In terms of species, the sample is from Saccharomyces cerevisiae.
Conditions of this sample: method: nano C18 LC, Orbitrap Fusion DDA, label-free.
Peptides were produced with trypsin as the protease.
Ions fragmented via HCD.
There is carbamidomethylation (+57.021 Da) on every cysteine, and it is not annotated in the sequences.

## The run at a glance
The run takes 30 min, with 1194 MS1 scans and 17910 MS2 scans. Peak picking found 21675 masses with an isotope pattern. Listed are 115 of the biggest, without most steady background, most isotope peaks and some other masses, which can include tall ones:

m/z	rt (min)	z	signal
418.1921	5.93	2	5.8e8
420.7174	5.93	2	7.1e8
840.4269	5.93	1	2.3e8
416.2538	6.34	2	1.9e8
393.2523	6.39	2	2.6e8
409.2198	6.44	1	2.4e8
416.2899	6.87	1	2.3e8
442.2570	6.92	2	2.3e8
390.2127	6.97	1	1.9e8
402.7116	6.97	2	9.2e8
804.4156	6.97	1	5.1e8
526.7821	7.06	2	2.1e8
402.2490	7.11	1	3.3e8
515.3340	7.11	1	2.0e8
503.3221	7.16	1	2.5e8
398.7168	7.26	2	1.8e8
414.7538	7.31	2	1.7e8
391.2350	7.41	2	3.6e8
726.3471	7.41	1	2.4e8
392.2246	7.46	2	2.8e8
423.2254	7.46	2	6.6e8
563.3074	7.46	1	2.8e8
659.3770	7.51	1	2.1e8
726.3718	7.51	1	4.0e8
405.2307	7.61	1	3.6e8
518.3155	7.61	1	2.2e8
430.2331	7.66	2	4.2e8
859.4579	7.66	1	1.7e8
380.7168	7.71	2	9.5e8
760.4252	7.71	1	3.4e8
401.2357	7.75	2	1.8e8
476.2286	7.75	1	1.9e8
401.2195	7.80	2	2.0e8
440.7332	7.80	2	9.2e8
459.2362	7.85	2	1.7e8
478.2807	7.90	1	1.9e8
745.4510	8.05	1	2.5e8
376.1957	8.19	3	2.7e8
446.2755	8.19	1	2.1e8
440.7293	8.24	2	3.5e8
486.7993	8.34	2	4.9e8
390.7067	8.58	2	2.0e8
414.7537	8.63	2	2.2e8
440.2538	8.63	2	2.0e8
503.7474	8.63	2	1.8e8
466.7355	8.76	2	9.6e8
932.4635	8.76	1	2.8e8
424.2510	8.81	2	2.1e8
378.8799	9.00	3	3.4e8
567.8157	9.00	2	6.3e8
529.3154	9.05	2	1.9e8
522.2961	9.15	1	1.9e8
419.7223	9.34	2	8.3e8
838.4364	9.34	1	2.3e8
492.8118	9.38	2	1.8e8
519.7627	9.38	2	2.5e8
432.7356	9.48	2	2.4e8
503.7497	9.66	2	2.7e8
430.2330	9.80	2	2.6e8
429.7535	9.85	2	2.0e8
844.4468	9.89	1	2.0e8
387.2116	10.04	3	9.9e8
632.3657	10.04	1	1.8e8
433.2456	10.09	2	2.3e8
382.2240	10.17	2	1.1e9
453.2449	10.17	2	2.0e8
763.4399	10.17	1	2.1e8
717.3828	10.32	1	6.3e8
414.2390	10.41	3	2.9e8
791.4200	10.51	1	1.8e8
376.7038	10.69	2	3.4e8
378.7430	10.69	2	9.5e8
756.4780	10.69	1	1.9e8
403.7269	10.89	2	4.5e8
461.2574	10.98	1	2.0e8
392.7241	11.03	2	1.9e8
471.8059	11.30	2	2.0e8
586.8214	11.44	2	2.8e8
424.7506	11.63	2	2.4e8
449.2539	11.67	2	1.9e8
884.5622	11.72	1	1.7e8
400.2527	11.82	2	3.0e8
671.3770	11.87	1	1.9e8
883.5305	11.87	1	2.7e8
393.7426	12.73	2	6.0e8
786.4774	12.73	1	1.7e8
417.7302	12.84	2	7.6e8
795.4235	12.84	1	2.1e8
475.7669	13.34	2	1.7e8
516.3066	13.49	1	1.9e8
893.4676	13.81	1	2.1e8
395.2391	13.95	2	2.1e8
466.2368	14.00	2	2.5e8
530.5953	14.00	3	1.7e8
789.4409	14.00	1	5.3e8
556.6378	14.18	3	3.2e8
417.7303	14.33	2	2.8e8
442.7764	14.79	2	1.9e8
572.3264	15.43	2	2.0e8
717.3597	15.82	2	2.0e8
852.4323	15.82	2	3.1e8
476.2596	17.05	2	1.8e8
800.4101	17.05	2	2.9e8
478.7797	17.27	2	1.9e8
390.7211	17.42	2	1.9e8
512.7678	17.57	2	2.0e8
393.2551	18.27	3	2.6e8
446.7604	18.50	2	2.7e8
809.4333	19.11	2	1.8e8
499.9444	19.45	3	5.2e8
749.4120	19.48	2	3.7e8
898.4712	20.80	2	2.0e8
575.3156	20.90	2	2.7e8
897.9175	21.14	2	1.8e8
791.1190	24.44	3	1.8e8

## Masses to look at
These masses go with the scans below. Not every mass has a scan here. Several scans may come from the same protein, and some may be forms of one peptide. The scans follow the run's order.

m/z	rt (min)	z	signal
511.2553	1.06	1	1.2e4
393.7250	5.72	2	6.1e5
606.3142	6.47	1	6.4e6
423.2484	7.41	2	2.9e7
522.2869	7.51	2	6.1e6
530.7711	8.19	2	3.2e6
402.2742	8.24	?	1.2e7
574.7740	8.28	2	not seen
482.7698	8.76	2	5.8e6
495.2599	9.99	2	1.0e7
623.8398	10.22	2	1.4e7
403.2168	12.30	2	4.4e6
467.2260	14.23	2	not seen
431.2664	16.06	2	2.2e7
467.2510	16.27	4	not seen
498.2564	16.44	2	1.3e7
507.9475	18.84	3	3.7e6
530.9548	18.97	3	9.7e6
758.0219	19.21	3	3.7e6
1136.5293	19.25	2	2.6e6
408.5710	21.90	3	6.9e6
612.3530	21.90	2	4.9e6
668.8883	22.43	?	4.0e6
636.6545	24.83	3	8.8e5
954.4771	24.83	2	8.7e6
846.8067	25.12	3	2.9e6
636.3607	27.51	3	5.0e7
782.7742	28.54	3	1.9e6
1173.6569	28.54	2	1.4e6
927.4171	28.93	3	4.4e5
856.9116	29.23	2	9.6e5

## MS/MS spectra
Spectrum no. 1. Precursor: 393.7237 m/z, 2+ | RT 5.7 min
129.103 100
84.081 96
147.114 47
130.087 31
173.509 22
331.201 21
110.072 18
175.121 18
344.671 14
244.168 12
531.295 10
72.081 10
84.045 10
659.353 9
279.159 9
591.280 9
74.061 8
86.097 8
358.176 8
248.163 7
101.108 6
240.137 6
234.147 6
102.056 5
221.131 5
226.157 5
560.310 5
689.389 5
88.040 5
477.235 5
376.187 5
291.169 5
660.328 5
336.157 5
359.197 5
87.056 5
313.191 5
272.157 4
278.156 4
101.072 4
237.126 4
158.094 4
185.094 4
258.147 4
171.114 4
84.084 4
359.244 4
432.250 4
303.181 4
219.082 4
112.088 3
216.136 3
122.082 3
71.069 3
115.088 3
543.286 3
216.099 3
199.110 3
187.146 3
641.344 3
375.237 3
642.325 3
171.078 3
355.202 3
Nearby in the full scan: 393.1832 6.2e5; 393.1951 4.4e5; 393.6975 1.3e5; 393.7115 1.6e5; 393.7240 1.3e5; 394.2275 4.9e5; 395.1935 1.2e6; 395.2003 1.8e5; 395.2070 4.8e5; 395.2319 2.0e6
Matched peaks: 74.061 (imm T); 84.045 (imm E-H2O); 84.081 (imm K-NH3); 101.108 (imm K); 102.056 (imm E); 129.103 (y1-H2O); 130.087 (y1-NH3); 147.114 (y1); 216.136 (y2-H2O); 226.157 (b2); 234.147 (y2); 313.191 (y3-H2O); 331.201 (y3); 355.202 (b3); 359.197 (int. KET); 432.250 (y4); 543.286 (y5-H2O); 689.389 (y6)
Rank 1: PKETPSK
P(correct): 99%
From: Ribonucleoside-diphosphate reductase small chain 1 (RNR2, P09938)

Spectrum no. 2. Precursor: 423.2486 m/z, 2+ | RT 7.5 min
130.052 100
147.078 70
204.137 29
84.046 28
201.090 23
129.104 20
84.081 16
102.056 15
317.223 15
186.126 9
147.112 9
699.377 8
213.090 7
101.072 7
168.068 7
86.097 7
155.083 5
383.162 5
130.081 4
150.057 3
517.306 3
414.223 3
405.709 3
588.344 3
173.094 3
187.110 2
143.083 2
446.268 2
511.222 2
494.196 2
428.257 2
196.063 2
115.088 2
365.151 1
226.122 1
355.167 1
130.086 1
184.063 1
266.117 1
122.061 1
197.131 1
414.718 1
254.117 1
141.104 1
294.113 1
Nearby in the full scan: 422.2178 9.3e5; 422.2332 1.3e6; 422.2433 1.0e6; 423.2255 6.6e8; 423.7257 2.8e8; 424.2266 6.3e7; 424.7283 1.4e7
Matched peaks: -
Rank 1: no peptide assigned

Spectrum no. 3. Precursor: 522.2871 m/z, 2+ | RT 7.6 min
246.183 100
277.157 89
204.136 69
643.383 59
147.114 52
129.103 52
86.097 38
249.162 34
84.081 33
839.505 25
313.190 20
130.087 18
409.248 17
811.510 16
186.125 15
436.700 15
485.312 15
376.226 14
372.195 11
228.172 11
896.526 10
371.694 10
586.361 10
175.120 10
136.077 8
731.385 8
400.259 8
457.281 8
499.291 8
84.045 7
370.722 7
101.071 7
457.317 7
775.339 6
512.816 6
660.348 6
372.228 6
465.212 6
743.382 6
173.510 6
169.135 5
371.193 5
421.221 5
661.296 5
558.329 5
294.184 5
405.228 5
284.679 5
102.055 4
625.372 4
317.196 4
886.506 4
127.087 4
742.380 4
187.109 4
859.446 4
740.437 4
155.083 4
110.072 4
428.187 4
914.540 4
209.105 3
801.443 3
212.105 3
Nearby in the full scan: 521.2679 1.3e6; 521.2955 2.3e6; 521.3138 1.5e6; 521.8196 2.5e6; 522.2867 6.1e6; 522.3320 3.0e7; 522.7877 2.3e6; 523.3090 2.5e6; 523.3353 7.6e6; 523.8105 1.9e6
Matched peaks: 84.045 (imm Q-NH3); 86.097 (imm L/I); 101.071 (imm Q); 175.120 (y1); 313.190 (b3); 421.221 (y8-H2O^2+); 660.348 (y6); 731.385 (y7); 859.446 (y8)
Rank 1: IAQASNGNLR
P(correct): 70%
From: Replication factor C subunit 5 (RFC5, P38251), if the peptide is right

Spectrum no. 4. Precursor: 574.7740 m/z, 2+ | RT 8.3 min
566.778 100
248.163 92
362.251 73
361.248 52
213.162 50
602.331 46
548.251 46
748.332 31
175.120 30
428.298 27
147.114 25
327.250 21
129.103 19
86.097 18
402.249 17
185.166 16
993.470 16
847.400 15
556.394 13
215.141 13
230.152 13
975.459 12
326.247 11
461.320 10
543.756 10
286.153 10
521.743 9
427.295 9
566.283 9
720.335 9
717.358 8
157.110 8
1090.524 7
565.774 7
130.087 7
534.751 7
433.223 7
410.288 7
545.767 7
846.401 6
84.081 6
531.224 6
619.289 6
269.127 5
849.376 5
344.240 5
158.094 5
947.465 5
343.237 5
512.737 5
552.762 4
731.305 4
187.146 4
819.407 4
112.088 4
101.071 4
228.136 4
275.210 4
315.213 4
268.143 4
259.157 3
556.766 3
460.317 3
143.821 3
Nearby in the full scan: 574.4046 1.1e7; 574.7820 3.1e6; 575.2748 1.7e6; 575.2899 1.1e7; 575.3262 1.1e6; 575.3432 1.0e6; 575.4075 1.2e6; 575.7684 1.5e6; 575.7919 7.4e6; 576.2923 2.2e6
Matched peaks: 84.081 (imm K-NH3); 101.071 (a1); 129.103 (y1-H2O); 130.087 (y1-NH3); 147.114 (y1); 565.774 (precursor-H2O^2+); 717.358 (y6); 846.401 (y7)
Rank 1: QSSEWAANQK
P(correct): 35%
From: Uncharacterized transcriptional regulatory protein TBS1 (TBS1, P38114), if the peptide is right

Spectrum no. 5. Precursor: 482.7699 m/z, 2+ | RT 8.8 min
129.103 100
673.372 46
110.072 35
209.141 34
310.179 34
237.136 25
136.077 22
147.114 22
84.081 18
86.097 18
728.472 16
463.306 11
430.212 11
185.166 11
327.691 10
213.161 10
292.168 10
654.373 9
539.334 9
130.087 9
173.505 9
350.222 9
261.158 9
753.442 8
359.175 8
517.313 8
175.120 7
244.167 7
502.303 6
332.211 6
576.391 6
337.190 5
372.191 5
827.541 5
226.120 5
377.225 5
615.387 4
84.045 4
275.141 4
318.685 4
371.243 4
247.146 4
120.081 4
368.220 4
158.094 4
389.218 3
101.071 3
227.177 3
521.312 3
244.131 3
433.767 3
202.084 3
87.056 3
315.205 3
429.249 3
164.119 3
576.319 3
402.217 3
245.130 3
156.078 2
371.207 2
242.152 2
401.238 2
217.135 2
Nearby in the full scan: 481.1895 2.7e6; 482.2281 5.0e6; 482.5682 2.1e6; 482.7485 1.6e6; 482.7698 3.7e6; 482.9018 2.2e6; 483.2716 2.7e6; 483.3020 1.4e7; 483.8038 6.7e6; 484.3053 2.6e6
Matched peaks: 84.081 (imm K-NH3); 87.056 (imm N); 120.081 (imm F); 129.103 (y1-H2O); 130.087 (y1-NH3); 136.077 (imm Y); 147.114 (y1); 244.167 (y2); 275.141 (b2-NH3); 292.168 (b2); 315.205 (y3); 337.190 (y6^2+); 359.175 (int. PFN); 371.207 (b3-H2O); 372.191 (b3-NH3); 389.218 (b3); 401.238 (y7^2+); 429.249 (y4); 430.212 (int. PFNA); 576.319 (y5); 673.372 (y6)
Rank 1: YKPFNAPK
P(correct): 99%
From: 2-isopropylmalate synthase (LEU4, P06208)
Probably mixed in: HVIILQNK, charge 2, m/z 482.80; its peaks: 237.136 (b2); 261.158 (y2); 350.222 (b3); 463.306 (b4); 502.303 (y4); 576.391 (b5); 615.387 (y5); 728.472 (y6); 827.541 (y7)

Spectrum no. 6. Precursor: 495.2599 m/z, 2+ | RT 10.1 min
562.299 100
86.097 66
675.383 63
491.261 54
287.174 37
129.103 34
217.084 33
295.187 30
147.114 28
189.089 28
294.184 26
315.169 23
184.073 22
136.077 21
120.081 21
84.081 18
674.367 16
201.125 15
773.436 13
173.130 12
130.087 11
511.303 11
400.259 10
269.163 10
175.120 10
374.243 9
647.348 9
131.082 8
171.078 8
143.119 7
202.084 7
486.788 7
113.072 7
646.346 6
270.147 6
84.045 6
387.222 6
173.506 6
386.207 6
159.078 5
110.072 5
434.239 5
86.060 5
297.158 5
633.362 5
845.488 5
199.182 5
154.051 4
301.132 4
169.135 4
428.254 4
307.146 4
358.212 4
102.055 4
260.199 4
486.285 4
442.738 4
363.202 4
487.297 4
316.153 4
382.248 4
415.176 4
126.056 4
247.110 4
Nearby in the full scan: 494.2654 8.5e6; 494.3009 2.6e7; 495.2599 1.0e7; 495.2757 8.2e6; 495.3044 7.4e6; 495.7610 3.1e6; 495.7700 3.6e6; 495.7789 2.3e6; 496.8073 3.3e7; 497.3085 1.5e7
Matched peaks: 84.045 (imm E-H2O); 84.081 (imm K-NH3); 86.097 (imm L/I); 102.055 (imm E); 110.072 (imm H); 129.103 (y1-H2O); 130.087 (y1-NH3); 136.077 (imm Y); 147.114 (y1); 189.089 (a2); 217.084 (b2); 260.199 (y2); 316.153 (b3); 374.243 (y3); 387.222 (y6^2+); 415.176 (int. YHN); 442.738 (y7-H2O^2+); 511.303 (y4); 674.367 (y5); 773.436 (y6)
Rank 1: SEVYHNLK
P(correct): 99%
From: Enolase 2 (ENO2, P00925) (or a close relative)

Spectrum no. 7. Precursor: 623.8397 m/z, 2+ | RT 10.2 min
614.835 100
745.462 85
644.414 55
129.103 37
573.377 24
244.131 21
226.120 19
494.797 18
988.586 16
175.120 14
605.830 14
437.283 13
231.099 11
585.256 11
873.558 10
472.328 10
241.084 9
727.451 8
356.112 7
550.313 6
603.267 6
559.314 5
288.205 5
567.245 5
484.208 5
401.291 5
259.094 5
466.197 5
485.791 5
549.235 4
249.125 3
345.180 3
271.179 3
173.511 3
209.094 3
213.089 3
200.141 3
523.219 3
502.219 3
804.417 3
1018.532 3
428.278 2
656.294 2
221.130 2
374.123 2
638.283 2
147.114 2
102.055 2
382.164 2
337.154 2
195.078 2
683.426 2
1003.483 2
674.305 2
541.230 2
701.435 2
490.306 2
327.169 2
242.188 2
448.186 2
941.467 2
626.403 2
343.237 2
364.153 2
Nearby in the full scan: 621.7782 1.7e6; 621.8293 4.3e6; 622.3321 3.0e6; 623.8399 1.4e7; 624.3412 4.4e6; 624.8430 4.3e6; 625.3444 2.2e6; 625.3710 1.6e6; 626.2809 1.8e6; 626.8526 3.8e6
Matched peaks: 102.055 (a1); 175.120 (y1); 231.099 (a2); 241.084 (b2-H2O); 244.131 (int. DK); 259.094 (b2); 271.179 (y2-NH3); 288.205 (y2); 327.169 (int. DKT-H2O); 345.180 (int. DKT); 356.112 (b3-H2O); 374.123 (b3); 401.291 (y3); 428.278 (y8-H2O^2+); 437.283 (y8^2+); 472.328 (y4); 484.208 (b4-H2O); 485.791 (y9-H2O^2+); 494.797 (y9^2+); 502.219 (b4); 550.313 (y10-H2O^2+); 559.314 (y10^2+); 573.377 (y5); 585.256 (b5-H2O); 603.267 (b5); 614.835 (precursor-H2O^2+); 626.403 (y6-H2O); 644.414 (y6); 656.294 (b6-H2O); 674.305 (b6); 727.451 (y7-H2O); 745.462 (y7); 873.558 (y8); 941.467 (b9-H2O); 988.586 (y9)
Rank 1: EEDKTATAILR
P(correct): 99%
From: Cell division control protein 48 (CDC48, P25694)

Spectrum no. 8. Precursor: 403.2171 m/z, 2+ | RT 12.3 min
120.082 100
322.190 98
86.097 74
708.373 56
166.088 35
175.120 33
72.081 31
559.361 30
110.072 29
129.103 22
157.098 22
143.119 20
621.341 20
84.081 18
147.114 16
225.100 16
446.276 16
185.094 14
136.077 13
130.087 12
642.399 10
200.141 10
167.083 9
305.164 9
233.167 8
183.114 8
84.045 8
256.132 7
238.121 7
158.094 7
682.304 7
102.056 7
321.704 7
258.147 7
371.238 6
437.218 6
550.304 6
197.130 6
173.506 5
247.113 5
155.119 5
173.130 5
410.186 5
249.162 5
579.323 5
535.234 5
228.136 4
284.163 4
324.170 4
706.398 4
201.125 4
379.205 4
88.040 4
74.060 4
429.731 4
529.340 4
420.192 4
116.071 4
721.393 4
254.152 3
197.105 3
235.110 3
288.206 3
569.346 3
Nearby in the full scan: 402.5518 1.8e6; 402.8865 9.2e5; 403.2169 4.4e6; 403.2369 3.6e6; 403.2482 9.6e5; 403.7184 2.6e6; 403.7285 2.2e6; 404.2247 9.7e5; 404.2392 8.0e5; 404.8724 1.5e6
Matched peaks: 86.097 (imm L/I); 88.040 (imm D); 120.082 (imm F); 157.098 (a2); 158.094 (y1-NH3); 167.083 (b2-H2O); 175.120 (y1); 185.094 (b2); 228.136 (a3); 238.121 (b3-H2O); 256.132 (b3); 305.164 (y2-NH3); 322.190 (y2); 420.192 (y3-NH3); 437.218 (y3); 550.304 (y4); 621.341 (y5); 708.373 (y6)
Rank 1: PSAIDFR
P(correct): 99%
From: tRNA-aminoacylation cofactor ARC1 (ARC1, P46672)

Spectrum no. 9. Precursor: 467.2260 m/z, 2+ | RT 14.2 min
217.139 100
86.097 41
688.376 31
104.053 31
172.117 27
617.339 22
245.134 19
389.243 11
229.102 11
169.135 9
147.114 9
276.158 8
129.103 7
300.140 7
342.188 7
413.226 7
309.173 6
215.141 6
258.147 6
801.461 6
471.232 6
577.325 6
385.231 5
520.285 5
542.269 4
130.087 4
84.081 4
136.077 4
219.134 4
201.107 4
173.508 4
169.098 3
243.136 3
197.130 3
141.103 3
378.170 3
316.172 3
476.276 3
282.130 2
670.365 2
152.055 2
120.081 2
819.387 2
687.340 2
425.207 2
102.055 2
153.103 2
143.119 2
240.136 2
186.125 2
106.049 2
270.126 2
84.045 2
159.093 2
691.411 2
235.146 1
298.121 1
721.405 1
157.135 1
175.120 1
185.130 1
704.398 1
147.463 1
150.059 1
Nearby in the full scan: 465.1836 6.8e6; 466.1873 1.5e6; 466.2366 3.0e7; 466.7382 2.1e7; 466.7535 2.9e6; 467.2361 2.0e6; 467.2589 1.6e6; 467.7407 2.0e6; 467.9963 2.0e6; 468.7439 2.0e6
Matched peaks: -
Rank 1: none found

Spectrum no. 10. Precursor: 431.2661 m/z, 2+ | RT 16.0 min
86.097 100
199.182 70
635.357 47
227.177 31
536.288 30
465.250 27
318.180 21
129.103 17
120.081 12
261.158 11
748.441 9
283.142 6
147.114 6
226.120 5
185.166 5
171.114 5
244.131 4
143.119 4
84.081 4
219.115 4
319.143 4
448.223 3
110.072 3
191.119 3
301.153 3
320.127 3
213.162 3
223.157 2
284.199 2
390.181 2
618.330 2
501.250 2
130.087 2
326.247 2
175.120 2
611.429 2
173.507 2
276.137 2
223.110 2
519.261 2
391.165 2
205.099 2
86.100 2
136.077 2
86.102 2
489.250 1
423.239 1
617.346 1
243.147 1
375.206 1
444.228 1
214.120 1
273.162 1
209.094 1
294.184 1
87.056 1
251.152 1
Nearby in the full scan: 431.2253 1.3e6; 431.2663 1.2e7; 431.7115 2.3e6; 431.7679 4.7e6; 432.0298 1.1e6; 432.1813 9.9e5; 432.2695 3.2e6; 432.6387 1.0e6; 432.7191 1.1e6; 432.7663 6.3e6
Matched peaks: 84.081 (imm K-NH3); 86.097 (imm L/I); 87.056 (imm N); 120.081 (imm F); 129.103 (y1-H2O); 130.087 (y1-NH3); 143.119 (int. VA-CO); 147.114 (y1); 171.114 (int. VA); 185.166 (int. LV-CO); 191.119 (int. AF-CO); 199.182 (a2); 205.099 (int. FG); 213.162 (int. LV); 219.115 (int. AF); 227.177 (b2); 243.147 (y2-H2O); 244.131 (y2-NH3); 261.158 (y2); 276.137 (int. AFG); 284.199 (int. LVA); 301.153 (y3-NH3); 318.180 (y3); 319.143 (int. FGN); 326.247 (b3); 375.206 (int. VAFG); 390.181 (int. AFGN); 448.223 (y4-NH3); 465.250 (y4); 519.261 (y5-NH3); 536.288 (y5); 618.330 (y6-NH3); 635.357 (y6); 748.441 (y7)
Rank 1: LLVAFGNK
P(correct): 99%
From: Ribonucleoside-diphosphate reductase small chain 1 (RNR2, P09938)

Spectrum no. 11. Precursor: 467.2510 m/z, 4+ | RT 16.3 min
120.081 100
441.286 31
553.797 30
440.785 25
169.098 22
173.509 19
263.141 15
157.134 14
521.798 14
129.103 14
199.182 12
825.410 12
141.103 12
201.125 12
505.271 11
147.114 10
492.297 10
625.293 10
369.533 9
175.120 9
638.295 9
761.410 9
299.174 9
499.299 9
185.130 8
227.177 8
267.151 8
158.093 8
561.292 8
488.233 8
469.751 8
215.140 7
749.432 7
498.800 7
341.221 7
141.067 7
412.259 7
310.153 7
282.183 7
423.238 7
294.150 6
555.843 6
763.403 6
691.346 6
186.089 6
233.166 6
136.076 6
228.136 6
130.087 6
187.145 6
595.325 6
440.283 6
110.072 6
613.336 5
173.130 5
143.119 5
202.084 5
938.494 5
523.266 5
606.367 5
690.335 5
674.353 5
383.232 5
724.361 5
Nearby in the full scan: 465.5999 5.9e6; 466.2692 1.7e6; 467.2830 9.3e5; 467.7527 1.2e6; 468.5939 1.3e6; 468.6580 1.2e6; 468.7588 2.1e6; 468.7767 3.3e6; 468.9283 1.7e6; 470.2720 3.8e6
Matched peaks: 110.072 (imm H); 120.081 (imm F); 129.103 (y1-H2O); 130.087 (y1-NH3); 147.114 (y1); 199.182 (a2); 227.177 (b2); 282.183 (int. PAI); 294.150 (y2); 299.174 (int. LNA); 341.221 (b3); 369.533 (y10^3+); 383.232 (int. PAIT); 412.259 (b4); 469.751 (y8^2+); 488.233 (y4); 505.271 (y9^2+); 521.798 (y10-CH4SO^2+); 553.797 (y10^2+); 561.292 (y5-CH4SO); 595.325 (b6-H2O); 613.336 (b6); 625.293 (y5); 724.361 (y6); 761.410 (y7-CH4SO); 825.410 (y7); 938.494 (y8)
Rank 1: LLNASNFPAITVHGHM[Oxidation]K
P(correct): 99%
From: ATP-dependent RNA helicase SUB2 (SUB2, Q07478)

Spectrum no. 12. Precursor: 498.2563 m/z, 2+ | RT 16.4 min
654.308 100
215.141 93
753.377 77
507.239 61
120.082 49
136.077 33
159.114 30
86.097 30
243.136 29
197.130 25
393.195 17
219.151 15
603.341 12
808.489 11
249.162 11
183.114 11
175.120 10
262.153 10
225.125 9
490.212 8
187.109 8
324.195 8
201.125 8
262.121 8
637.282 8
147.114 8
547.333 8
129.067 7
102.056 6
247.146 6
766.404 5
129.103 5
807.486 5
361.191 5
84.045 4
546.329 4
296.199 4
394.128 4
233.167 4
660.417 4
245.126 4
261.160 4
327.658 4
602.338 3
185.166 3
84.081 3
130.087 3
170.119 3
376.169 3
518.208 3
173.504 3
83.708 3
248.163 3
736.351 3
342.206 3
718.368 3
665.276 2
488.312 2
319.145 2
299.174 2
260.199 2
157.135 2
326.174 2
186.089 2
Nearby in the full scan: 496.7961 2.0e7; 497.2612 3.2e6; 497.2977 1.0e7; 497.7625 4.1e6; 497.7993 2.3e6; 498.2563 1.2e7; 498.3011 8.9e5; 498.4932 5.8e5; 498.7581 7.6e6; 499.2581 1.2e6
Matched peaks: 84.045 (imm E-H2O); 86.097 (imm L/I); 102.056 (a1); 120.082 (imm F); 175.120 (y1); 215.141 (a2); 219.151 (int. VF-CO); 225.125 (b2-H2O); 243.136 (b2); 245.126 (y2-NH3); 247.146 (int. VF); 262.121 (int. FN); 262.153 (y2); 319.145 (y5-NH3^2+); 324.195 (b3-H2O); 327.658 (y5^2+); 342.206 (b3); 361.191 (int. VFN); 376.169 (y3-NH3); 393.195 (y3); 490.212 (y4-NH3); 507.239 (y4); 637.282 (y5-NH3); 654.308 (y5); 736.351 (y6-NH3); 753.377 (y6)
Rank 1: EIVFNMSR
P(correct): 99%
From: 2-isopropylmalate synthase (LEU4, P06208) (or a close relative)

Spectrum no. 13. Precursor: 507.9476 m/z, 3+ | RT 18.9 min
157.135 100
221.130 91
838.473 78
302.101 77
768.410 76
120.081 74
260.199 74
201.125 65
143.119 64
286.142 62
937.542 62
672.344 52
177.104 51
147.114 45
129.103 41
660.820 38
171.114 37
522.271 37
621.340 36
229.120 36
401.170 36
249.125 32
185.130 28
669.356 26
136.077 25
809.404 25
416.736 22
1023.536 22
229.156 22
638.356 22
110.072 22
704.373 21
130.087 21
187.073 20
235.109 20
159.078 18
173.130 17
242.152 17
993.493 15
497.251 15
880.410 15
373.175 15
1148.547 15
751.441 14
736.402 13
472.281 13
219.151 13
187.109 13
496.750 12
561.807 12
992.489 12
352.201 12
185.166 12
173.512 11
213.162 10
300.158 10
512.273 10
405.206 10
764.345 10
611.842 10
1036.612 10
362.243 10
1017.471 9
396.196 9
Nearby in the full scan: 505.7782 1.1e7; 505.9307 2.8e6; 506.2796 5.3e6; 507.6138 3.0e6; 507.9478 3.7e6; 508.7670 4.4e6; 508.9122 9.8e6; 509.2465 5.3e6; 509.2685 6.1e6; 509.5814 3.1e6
Matched peaks: 120.081 (imm F); 129.103 (y1-H2O); 130.087 (y1-NH3); 147.114 (y1); 157.135 (a2); 185.130 (b2); 286.142 (int. ADV); 300.158 (b3); 302.101 (int. DAD); 362.243 (y3); 401.170 (int. DADV); 611.842 (y11^2+); 638.356 (y5); 669.356 (y12^2+); 751.441 (y6); 838.473 (y7); 937.542 (y8); 1036.612 (y9)
Rank 1: ALDADVVSIEFSKK
P(correct): 99%
From: 5-methyltetrahydropteroyltriglutamate--homocysteine methyltransferase (MET6, P05694)

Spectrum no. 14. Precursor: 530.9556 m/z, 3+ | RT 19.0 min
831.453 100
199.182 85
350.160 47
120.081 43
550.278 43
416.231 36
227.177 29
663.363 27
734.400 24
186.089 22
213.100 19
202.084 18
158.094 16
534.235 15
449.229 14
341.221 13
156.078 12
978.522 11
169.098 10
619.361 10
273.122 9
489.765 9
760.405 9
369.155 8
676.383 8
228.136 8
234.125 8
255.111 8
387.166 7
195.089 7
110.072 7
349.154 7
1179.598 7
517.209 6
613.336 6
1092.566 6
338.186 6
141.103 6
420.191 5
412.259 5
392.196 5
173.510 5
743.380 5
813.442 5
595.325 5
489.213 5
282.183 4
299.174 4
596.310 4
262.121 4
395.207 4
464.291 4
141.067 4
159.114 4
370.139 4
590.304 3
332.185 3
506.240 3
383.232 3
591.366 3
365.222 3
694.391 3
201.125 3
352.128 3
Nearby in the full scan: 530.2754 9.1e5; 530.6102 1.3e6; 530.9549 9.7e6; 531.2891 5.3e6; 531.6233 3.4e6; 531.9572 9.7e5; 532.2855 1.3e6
Compared with scan 11, this peptide measures about 275.13 Da lighter. Shared peaks include scan 11's b2, b3, b4 and b6. Shifted by that mass: that scan's y4 to 213.100 (y2 here), y5 to 350.160 (y3 here), y6 to 449.229 (y4 here), y7 to 550.278 (y5 here), y8 to 663.363 (y6 here).
Matched peaks: 110.072 (imm H); 120.081 (imm F); 141.103 (int. PA-CO); 156.078 (y1); 158.094 (int. NA-CO); 169.098 (int. PA); 186.089 (int. NA); 195.089 (y2-H2O); 199.182 (a2); 201.125 (int. TV); 202.084 (int. SN); 213.100 (y2); 227.177 (b2); 228.136 (int. LN); 234.125 (int. NF-CO); 255.111 (int. NAS-H2O); 262.121 (int. NF); 273.122 (int. NAS); 282.183 (int. PAI); 299.174 (int. LNA); 332.185 (y6^2+); 338.186 (int. TVH); 341.221 (b3); 349.154 (int. SNF); 350.160 (y3); 383.232 (int. PAIT); 387.166 (int. NASN); 395.207 (int. TVHG); 412.259 (b4); 416.231 (y8^2+); 420.191 (int. ASNF); 449.229 (y4); 489.765 (y9^2+); 550.278 (y5); 590.304 (y11^2+); 595.325 (b6-H2O); 596.310 (b6-NH3); 613.336 (b6); 619.361 (int. PAITVH); 663.363 (y6); 734.400 (y7); 743.380 (b7-NH3); 760.405 (b7); 813.442 (y8-H2O); 831.453 (y8); 978.522 (y9); 1092.566 (y10); 1179.598 (y11)
Rank 1: LLNASNFPAITVHGH
P(correct): 99%
From: ATP-dependent RNA helicase SUB2 (SUB2, Q07478)

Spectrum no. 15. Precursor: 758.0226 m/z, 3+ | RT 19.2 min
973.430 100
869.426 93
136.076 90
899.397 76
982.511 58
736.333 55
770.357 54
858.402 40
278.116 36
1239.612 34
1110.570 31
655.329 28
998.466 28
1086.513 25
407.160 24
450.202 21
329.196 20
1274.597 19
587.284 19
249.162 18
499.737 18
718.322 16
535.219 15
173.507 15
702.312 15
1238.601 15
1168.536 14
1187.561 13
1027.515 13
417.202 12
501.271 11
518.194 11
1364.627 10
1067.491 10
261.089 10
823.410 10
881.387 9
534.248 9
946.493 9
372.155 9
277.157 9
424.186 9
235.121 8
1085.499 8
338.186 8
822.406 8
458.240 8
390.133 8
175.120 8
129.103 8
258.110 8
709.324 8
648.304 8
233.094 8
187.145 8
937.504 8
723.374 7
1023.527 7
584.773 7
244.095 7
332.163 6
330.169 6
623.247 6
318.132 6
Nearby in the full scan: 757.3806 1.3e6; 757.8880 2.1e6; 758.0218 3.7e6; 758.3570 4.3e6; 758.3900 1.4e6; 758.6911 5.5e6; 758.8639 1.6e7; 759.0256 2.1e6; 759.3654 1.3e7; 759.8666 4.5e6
Matched peaks: 136.076 (imm Y); 175.120 (y1); 235.121 (b2); 249.162 (int. LY-CO); 277.157 (int. LY); 329.196 (y3); 330.169 (int. TID); 417.202 (int. STID); 450.202 (b8^2+); 458.240 (y4); 499.737 (b9^2+); 534.248 (b10-H2O^2+); 584.773 (b11-H2O^2+); 587.284 (y5); 623.247 (b6); 702.312 (y6); 718.322 (b7-H2O); 736.333 (b7); 858.402 (y8); 881.387 (b8-H2O); 899.397 (b8); 973.430 (y9); 998.466 (b9); 1067.491 (b10-H2O); 1085.499 (b10); 1086.513 (y10); 1168.536 (b11-H2O); 1187.561 (y11); 1274.597 (y12)
Rank 1: HPDADSLYVSTIDVGDEEGPR
P(correct): 99%
From: tRNA-aminoacylation cofactor ARC1 (ARC1, P46672)

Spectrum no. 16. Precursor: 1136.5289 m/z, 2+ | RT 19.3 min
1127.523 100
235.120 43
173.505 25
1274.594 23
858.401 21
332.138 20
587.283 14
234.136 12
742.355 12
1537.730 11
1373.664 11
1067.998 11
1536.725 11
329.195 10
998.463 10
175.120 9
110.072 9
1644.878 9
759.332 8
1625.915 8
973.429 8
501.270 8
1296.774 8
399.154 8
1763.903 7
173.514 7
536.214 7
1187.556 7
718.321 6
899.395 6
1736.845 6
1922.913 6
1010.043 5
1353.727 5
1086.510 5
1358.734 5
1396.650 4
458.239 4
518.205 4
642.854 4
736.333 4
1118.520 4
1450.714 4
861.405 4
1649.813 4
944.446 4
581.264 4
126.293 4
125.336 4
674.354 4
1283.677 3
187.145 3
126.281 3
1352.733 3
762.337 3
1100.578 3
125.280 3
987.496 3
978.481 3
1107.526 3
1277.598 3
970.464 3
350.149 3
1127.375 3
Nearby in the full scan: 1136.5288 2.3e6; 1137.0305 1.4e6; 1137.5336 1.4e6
The same neutral mass as scan 15, at another charge and at about the same time. Recurring here: that scan's y3, y4, y5, y8, y9, y10, y11 and y12.
Matched peaks: 110.072 (imm H); 175.120 (y1); 235.120 (b2); 329.195 (y3); 332.138 (b3-H2O); 350.149 (b3); 399.154 (int. PDAD); 458.239 (y4); 518.205 (b5-H2O); 536.214 (b5); 587.283 (y5); 718.321 (b7-H2O); 736.333 (b7); 759.332 (y7); 858.401 (y8); 899.395 (b8); 970.464 (a9); 973.429 (y9); 998.463 (b9); 1067.998 (y20^2+); 1086.510 (y10); 1127.523 (precursor-H2O^2+); 1187.556 (y11); 1274.594 (y12); 1373.664 (y13); 1396.650 (b13-H2O); 1536.725 (y14); 1537.730 (y14 isotope); 1649.813 (y15); 1736.845 (y16); 1922.913 (y18)
Rank 1: HPDADSLYVSTIDVGDEEGPR
P(correct): 99%
From: tRNA-aminoacylation cofactor ARC1 (ARC1, P46672)

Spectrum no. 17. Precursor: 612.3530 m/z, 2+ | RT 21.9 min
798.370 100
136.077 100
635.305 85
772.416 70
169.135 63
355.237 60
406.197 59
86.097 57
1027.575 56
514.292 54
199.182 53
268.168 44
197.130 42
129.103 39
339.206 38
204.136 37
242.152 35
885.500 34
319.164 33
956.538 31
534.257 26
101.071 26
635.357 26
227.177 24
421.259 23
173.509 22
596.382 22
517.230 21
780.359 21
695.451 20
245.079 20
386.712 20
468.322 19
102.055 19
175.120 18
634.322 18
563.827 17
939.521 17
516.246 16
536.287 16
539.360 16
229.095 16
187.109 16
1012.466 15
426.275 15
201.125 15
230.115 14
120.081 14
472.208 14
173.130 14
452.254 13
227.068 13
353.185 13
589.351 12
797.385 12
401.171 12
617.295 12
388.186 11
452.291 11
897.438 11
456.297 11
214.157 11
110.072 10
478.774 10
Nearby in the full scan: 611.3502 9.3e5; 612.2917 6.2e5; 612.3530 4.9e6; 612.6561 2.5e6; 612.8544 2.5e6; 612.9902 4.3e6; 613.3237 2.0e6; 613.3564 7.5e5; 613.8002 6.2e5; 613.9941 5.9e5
Matched peaks: 86.097 (imm L/I); 110.072 (imm H); 120.081 (imm F); 169.135 (a2); 175.120 (y1); 197.130 (b2); 242.152 (int. VAA); 268.168 (b3); 339.206 (b4); 355.237 (int. VAAL); 386.712 (y6^2+); 421.259 (y3); 452.291 (b5); 478.774 (y8^2+); 514.292 (y9^2+); 536.287 (y4); 563.827 (y10^2+); 589.351 (b6); 635.357 (y5); 772.416 (y6); 885.500 (y7); 939.521 (y8-NH3); 956.538 (y8); 1027.575 (y9)
Rank 1: PVAALHVDFVR
P(correct): 99%
From: 5-methyltetrahydropteroyltriglutamate--homocysteine methyltransferase (MET6, P05694)

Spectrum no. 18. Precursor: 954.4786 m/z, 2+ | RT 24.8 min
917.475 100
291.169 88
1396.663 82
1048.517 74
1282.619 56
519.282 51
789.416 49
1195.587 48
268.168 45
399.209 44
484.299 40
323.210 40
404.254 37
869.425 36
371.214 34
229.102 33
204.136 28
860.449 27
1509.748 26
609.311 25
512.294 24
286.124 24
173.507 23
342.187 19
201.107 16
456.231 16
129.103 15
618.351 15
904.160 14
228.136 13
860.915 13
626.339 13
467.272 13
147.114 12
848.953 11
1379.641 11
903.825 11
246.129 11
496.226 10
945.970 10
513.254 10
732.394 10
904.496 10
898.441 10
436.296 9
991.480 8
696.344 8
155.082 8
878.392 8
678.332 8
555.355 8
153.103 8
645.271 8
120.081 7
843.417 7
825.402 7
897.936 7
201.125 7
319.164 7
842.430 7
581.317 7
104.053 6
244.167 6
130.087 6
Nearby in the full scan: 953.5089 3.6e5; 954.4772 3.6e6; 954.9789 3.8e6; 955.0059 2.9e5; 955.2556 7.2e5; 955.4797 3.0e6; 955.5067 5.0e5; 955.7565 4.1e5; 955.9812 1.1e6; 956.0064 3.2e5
Matched peaks: 104.053 (imm M); 120.081 (imm F); 129.103 (y1-H2O); 130.087 (y1-NH3); 147.114 (y1); 153.103 (b2-H2O); 155.082 (int. GP); 201.107 (int. PM-CO); 201.125 (int. IS); 204.136 (y2); 228.136 (int. LN); 229.102 (int. PM); 268.168 (b3); 286.124 (int. GPM); 291.169 (y3); 342.187 (int. PML); 371.214 (a4); 399.209 (b4); 404.254 (y4); 456.231 (int. PMLN); 484.299 (a5); 512.294 (b5); 519.282 (y5); 609.311 (b6-NH3); 618.351 (y6); 626.339 (b6); 696.344 (b7-NH3); 732.394 (y7); 789.416 (y8); 842.430 (b8-H2O); 843.417 (b8-NH3); 860.915 (y17-NH3^2+); 869.425 (y17^2+); 897.936 (y18^2+); 898.441 (y18^2+ isotope); 917.475 (y10); 945.970 (precursor-NH3^2+); 991.480 (b9); 1048.517 (y11); 1195.587 (y12); 1282.619 (y13); 1379.641 (y14-NH3); 1396.663 (y14); 1509.748 (y15)
Rank 1: LGPMLNSFMGAGNVDISGK
P(correct): 99%
From: ATPase GET3 (GET3, Q12154)

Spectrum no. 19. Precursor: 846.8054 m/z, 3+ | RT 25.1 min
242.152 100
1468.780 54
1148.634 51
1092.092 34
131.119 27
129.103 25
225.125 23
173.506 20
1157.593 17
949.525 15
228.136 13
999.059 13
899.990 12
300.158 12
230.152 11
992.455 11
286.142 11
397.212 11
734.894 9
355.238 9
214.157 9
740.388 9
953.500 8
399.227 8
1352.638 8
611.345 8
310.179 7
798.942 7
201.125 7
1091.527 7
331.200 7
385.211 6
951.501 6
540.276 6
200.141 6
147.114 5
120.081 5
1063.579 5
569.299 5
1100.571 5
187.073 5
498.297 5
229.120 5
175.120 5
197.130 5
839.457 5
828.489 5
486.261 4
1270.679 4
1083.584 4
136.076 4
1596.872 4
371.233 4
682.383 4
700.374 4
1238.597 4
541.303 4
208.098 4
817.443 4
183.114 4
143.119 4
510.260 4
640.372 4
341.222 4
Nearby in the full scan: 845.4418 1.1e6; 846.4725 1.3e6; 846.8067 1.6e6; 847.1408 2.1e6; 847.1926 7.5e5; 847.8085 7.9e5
Matched peaks: -
Rank 1: no peptide assigned

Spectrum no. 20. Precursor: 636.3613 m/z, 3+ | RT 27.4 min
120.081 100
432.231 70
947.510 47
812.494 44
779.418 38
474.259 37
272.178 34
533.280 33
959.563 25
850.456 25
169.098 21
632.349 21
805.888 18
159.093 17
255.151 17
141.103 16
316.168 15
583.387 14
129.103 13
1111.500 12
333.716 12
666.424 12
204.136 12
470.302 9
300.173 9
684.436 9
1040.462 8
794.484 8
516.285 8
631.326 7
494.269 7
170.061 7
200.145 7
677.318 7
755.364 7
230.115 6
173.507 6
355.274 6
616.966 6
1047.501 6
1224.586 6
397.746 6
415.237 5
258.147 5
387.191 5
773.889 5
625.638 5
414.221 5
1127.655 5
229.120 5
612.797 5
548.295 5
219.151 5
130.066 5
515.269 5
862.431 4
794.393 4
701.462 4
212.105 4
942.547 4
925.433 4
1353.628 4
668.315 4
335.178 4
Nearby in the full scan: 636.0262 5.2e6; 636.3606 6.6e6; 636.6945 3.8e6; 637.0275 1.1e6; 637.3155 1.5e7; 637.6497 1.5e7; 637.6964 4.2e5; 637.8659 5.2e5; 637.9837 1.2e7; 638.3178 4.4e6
Matched peaks: -
Rank 1: none found

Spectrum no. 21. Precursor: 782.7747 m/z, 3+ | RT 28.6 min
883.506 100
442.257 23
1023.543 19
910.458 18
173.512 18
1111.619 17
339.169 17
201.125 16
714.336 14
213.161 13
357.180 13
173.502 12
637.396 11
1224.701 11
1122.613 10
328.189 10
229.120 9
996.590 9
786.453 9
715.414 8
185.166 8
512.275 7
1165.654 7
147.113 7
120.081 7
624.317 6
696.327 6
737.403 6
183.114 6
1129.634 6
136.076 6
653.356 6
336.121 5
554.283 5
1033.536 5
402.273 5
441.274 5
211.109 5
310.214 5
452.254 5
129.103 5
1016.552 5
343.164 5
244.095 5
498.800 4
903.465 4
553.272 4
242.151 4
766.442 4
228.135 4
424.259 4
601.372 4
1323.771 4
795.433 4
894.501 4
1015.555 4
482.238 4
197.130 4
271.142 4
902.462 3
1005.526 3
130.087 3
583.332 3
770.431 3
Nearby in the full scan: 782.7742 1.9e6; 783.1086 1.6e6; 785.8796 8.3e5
Matched peaks: 129.103 (y1-H2O); 130.087 (y1-NH3); 147.113 (y1); 185.166 (int. VL-CO); 197.130 (int. PV); 201.125 (a2); 211.109 (b2-H2O); 213.161 (int. VL); 228.135 (int. VQ); 229.120 (b2); 242.151 (int. QI); 271.142 (int. AQA); 310.214 (int. PVL); 328.189 (int. VLD); 339.169 (b3-H2O); 357.180 (b3); 402.273 (y4); 441.274 (int. LVLD); 442.257 (y9^2+); 452.254 (b4-H2O); 482.238 (int. PANAQ); 498.800 (y10^2+); 601.372 (y6); 637.396 (int. PVLVLD); 696.327 (b6-H2O); 714.336 (b6); 715.414 (y7); 786.453 (y8); 883.506 (y9); 910.458 (b8); 996.590 (y10); 1005.526 (b9-H2O); 1023.543 (b9); 1111.619 (y11); 1122.613 (b10); 1224.701 (y12); 1323.771 (y13)
Rank 1: EVQIDEPVLVLDLPANAQAAIK
P(correct): 99%
From: 5-methyltetrahydropteroyltriglutamate--homocysteine methyltransferase (MET6, P05694)

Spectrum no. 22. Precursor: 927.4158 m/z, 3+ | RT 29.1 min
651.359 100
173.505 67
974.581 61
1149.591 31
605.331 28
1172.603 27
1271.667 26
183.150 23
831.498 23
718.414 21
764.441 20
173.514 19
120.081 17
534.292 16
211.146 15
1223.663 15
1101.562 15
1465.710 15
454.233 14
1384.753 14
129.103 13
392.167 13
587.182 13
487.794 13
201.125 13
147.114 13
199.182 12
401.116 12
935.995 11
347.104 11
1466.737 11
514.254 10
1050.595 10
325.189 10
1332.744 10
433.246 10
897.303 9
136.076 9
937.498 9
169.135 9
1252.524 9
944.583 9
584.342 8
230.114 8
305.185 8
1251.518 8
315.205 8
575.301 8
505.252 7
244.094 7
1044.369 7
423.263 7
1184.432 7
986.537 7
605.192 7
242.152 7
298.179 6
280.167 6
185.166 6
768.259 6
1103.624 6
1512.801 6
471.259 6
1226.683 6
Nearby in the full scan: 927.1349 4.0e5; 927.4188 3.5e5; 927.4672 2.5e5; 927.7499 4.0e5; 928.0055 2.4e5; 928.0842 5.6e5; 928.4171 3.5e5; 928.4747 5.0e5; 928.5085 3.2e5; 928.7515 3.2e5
Matched peaks: 120.081 (imm F); 129.103 (y1-H2O); 136.076 (imm Y); 147.114 (y1); 347.104 (int. CAD); 392.167 (int. PMY); 401.116 (b3-H2O); 423.263 (y3); 487.794 (y8^2+); 505.252 (int. IPMY); 587.182 (b5-H2O); 605.192 (b5); 651.359 (y5); 764.441 (y6); 768.259 (b6); 897.303 (b7); 974.581 (y8); 1044.369 (b8); 1103.624 (y9); 1184.432 (b10-H2O); 1465.710 (y12)
Rank 1: EECADYEFGTLSDCEPIIPMYLK
P(correct): 99%
From: Asparagine synthetase [glutamine-hydrolyzing] 1 (ASN1, P49089)

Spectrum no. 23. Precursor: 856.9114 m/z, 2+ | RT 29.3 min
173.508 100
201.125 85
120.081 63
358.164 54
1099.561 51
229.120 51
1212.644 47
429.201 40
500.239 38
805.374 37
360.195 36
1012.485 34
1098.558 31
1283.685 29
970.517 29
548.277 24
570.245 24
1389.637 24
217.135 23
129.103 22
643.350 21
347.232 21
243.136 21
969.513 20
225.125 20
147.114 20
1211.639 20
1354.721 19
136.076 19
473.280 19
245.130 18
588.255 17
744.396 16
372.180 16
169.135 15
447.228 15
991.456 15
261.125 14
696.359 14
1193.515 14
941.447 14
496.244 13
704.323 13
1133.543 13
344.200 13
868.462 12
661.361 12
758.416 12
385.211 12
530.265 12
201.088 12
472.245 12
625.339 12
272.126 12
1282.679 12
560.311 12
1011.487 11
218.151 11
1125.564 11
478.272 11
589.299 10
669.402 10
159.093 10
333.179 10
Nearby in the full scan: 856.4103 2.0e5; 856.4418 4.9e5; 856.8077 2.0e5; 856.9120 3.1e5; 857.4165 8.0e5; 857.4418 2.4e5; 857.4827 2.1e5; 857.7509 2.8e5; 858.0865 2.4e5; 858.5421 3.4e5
Matched peaks: 129.103 (y1-H2O); 136.076 (imm Y); 147.114 (y1); 201.125 (y2-NH3); 218.151 (y2); 225.125 (b2-H2O); 243.136 (b2); 333.179 (y3); 372.180 (b3); 496.244 (y4); 570.245 (b5-H2O); 588.255 (b5); 696.359 (y6); 941.447 (y8); 1012.485 (y9); 1125.564 (y10)
Rank 1: [Acetyl]-SLEDTLANMSLYDAK
P(correct): 99%
From: Epsin-3 (ENT3, P47160)
Probably mixed in: DIEAALETYNLMSLK, charge 2, m/z 855.94; its peaks: 229.120 (b2); 347.232 (y3); 358.164 (b3); 429.201 (b4); 478.272 (y4); 500.239 (b5); 868.462 (y7); 969.513 (y8); 1098.558 (y9); 1211.639 (y10); 1282.679 (y11)

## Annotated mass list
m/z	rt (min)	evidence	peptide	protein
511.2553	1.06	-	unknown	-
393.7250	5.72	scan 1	PKETPSK	RNR2
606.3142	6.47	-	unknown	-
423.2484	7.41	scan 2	unknown	-
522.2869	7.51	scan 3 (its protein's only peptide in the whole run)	IAQASNGNLR (uncertain)	RFC5, if the peptide is right (rests on one peptide)
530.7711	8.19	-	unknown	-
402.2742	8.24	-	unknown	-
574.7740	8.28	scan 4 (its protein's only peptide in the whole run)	QSSEWAANQK (only a guess)	TBS1, if the peptide is right (rests on one peptide)
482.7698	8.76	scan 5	YKPFNAPK	LEU4
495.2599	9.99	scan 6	SEVYHNLK	ENO2 (or a close relative)
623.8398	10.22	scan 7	EEDKTATAILR	CDC48
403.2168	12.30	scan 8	PSAIDFR	ARC1
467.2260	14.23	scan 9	unknown	-
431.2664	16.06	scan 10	LLVAFGNK	RNR2
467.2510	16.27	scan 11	LLNASNFPAITVHGHM[Oxidation]K	SUB2
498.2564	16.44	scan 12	EIVFNMSR	LEU4 (or a close relative)
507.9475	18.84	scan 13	ALDADVVSIEFSKK	MET6
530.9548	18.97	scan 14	LLNASNFPAITVHGH	SUB2
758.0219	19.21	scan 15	HPDADSLYVSTIDVGDEEGPR	ARC1
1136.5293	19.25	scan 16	HPDADSLYVSTIDVGDEEGPR	ARC1
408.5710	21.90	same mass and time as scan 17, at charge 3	PVAALHVDFVR	MET6
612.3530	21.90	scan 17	PVAALHVDFVR	MET6
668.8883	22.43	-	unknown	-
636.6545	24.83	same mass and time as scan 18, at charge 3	LGPMLNSFMGAGNVDISGK	GET3
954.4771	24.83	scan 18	LGPMLNSFMGAGNVDISGK	GET3
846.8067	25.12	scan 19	unknown	-
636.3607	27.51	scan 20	unknown	-
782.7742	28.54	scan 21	EVQIDEPVLVLDLPANAQAAIK	MET6
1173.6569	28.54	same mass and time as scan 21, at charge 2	EVQIDEPVLVLDLPANAQAAIK	MET6
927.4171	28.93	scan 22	EECADYEFGTLSDCEPIIPMYLK	ASN1
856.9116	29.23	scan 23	[Acetyl]-SLEDTLANMSLYDAK	ENT3

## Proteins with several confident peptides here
- Scans 1 and 10: 2 peptides of Ribonucleoside-diphosphate reductase small chain 1 (RNR2, P09938). These scans cover residues 2-8 and 338-345 of its 399 residues.
- Scans 5 and 12: 2 peptides of 2-isopropylmalate synthase (LEU4, P06208). These scans cover residues 39-46 and 165-172 of its 619 residues. 1 of the peptides could also come from a close relative.
- Scans 8, 15 and 16: 2 peptides of tRNA-aminoacylation cofactor ARC1 (ARC1, P46672). These scans cover residues 206-212 and 222-242 of its 376 residues.
- Scans 11 and 14: 2 peptides of ATP-dependent RNA helicase SUB2 (SUB2, Q07478). These scans cover residues 325-341 of its 446 residues.
- Scans 13, 17 and 21: 3 peptides of 5-methyltetrahydropteroyltriglutamate--homocysteine methyltransferase (MET6, P05694). These scans cover residues 211-232, 267-277 and 668-681 of its 767 residues.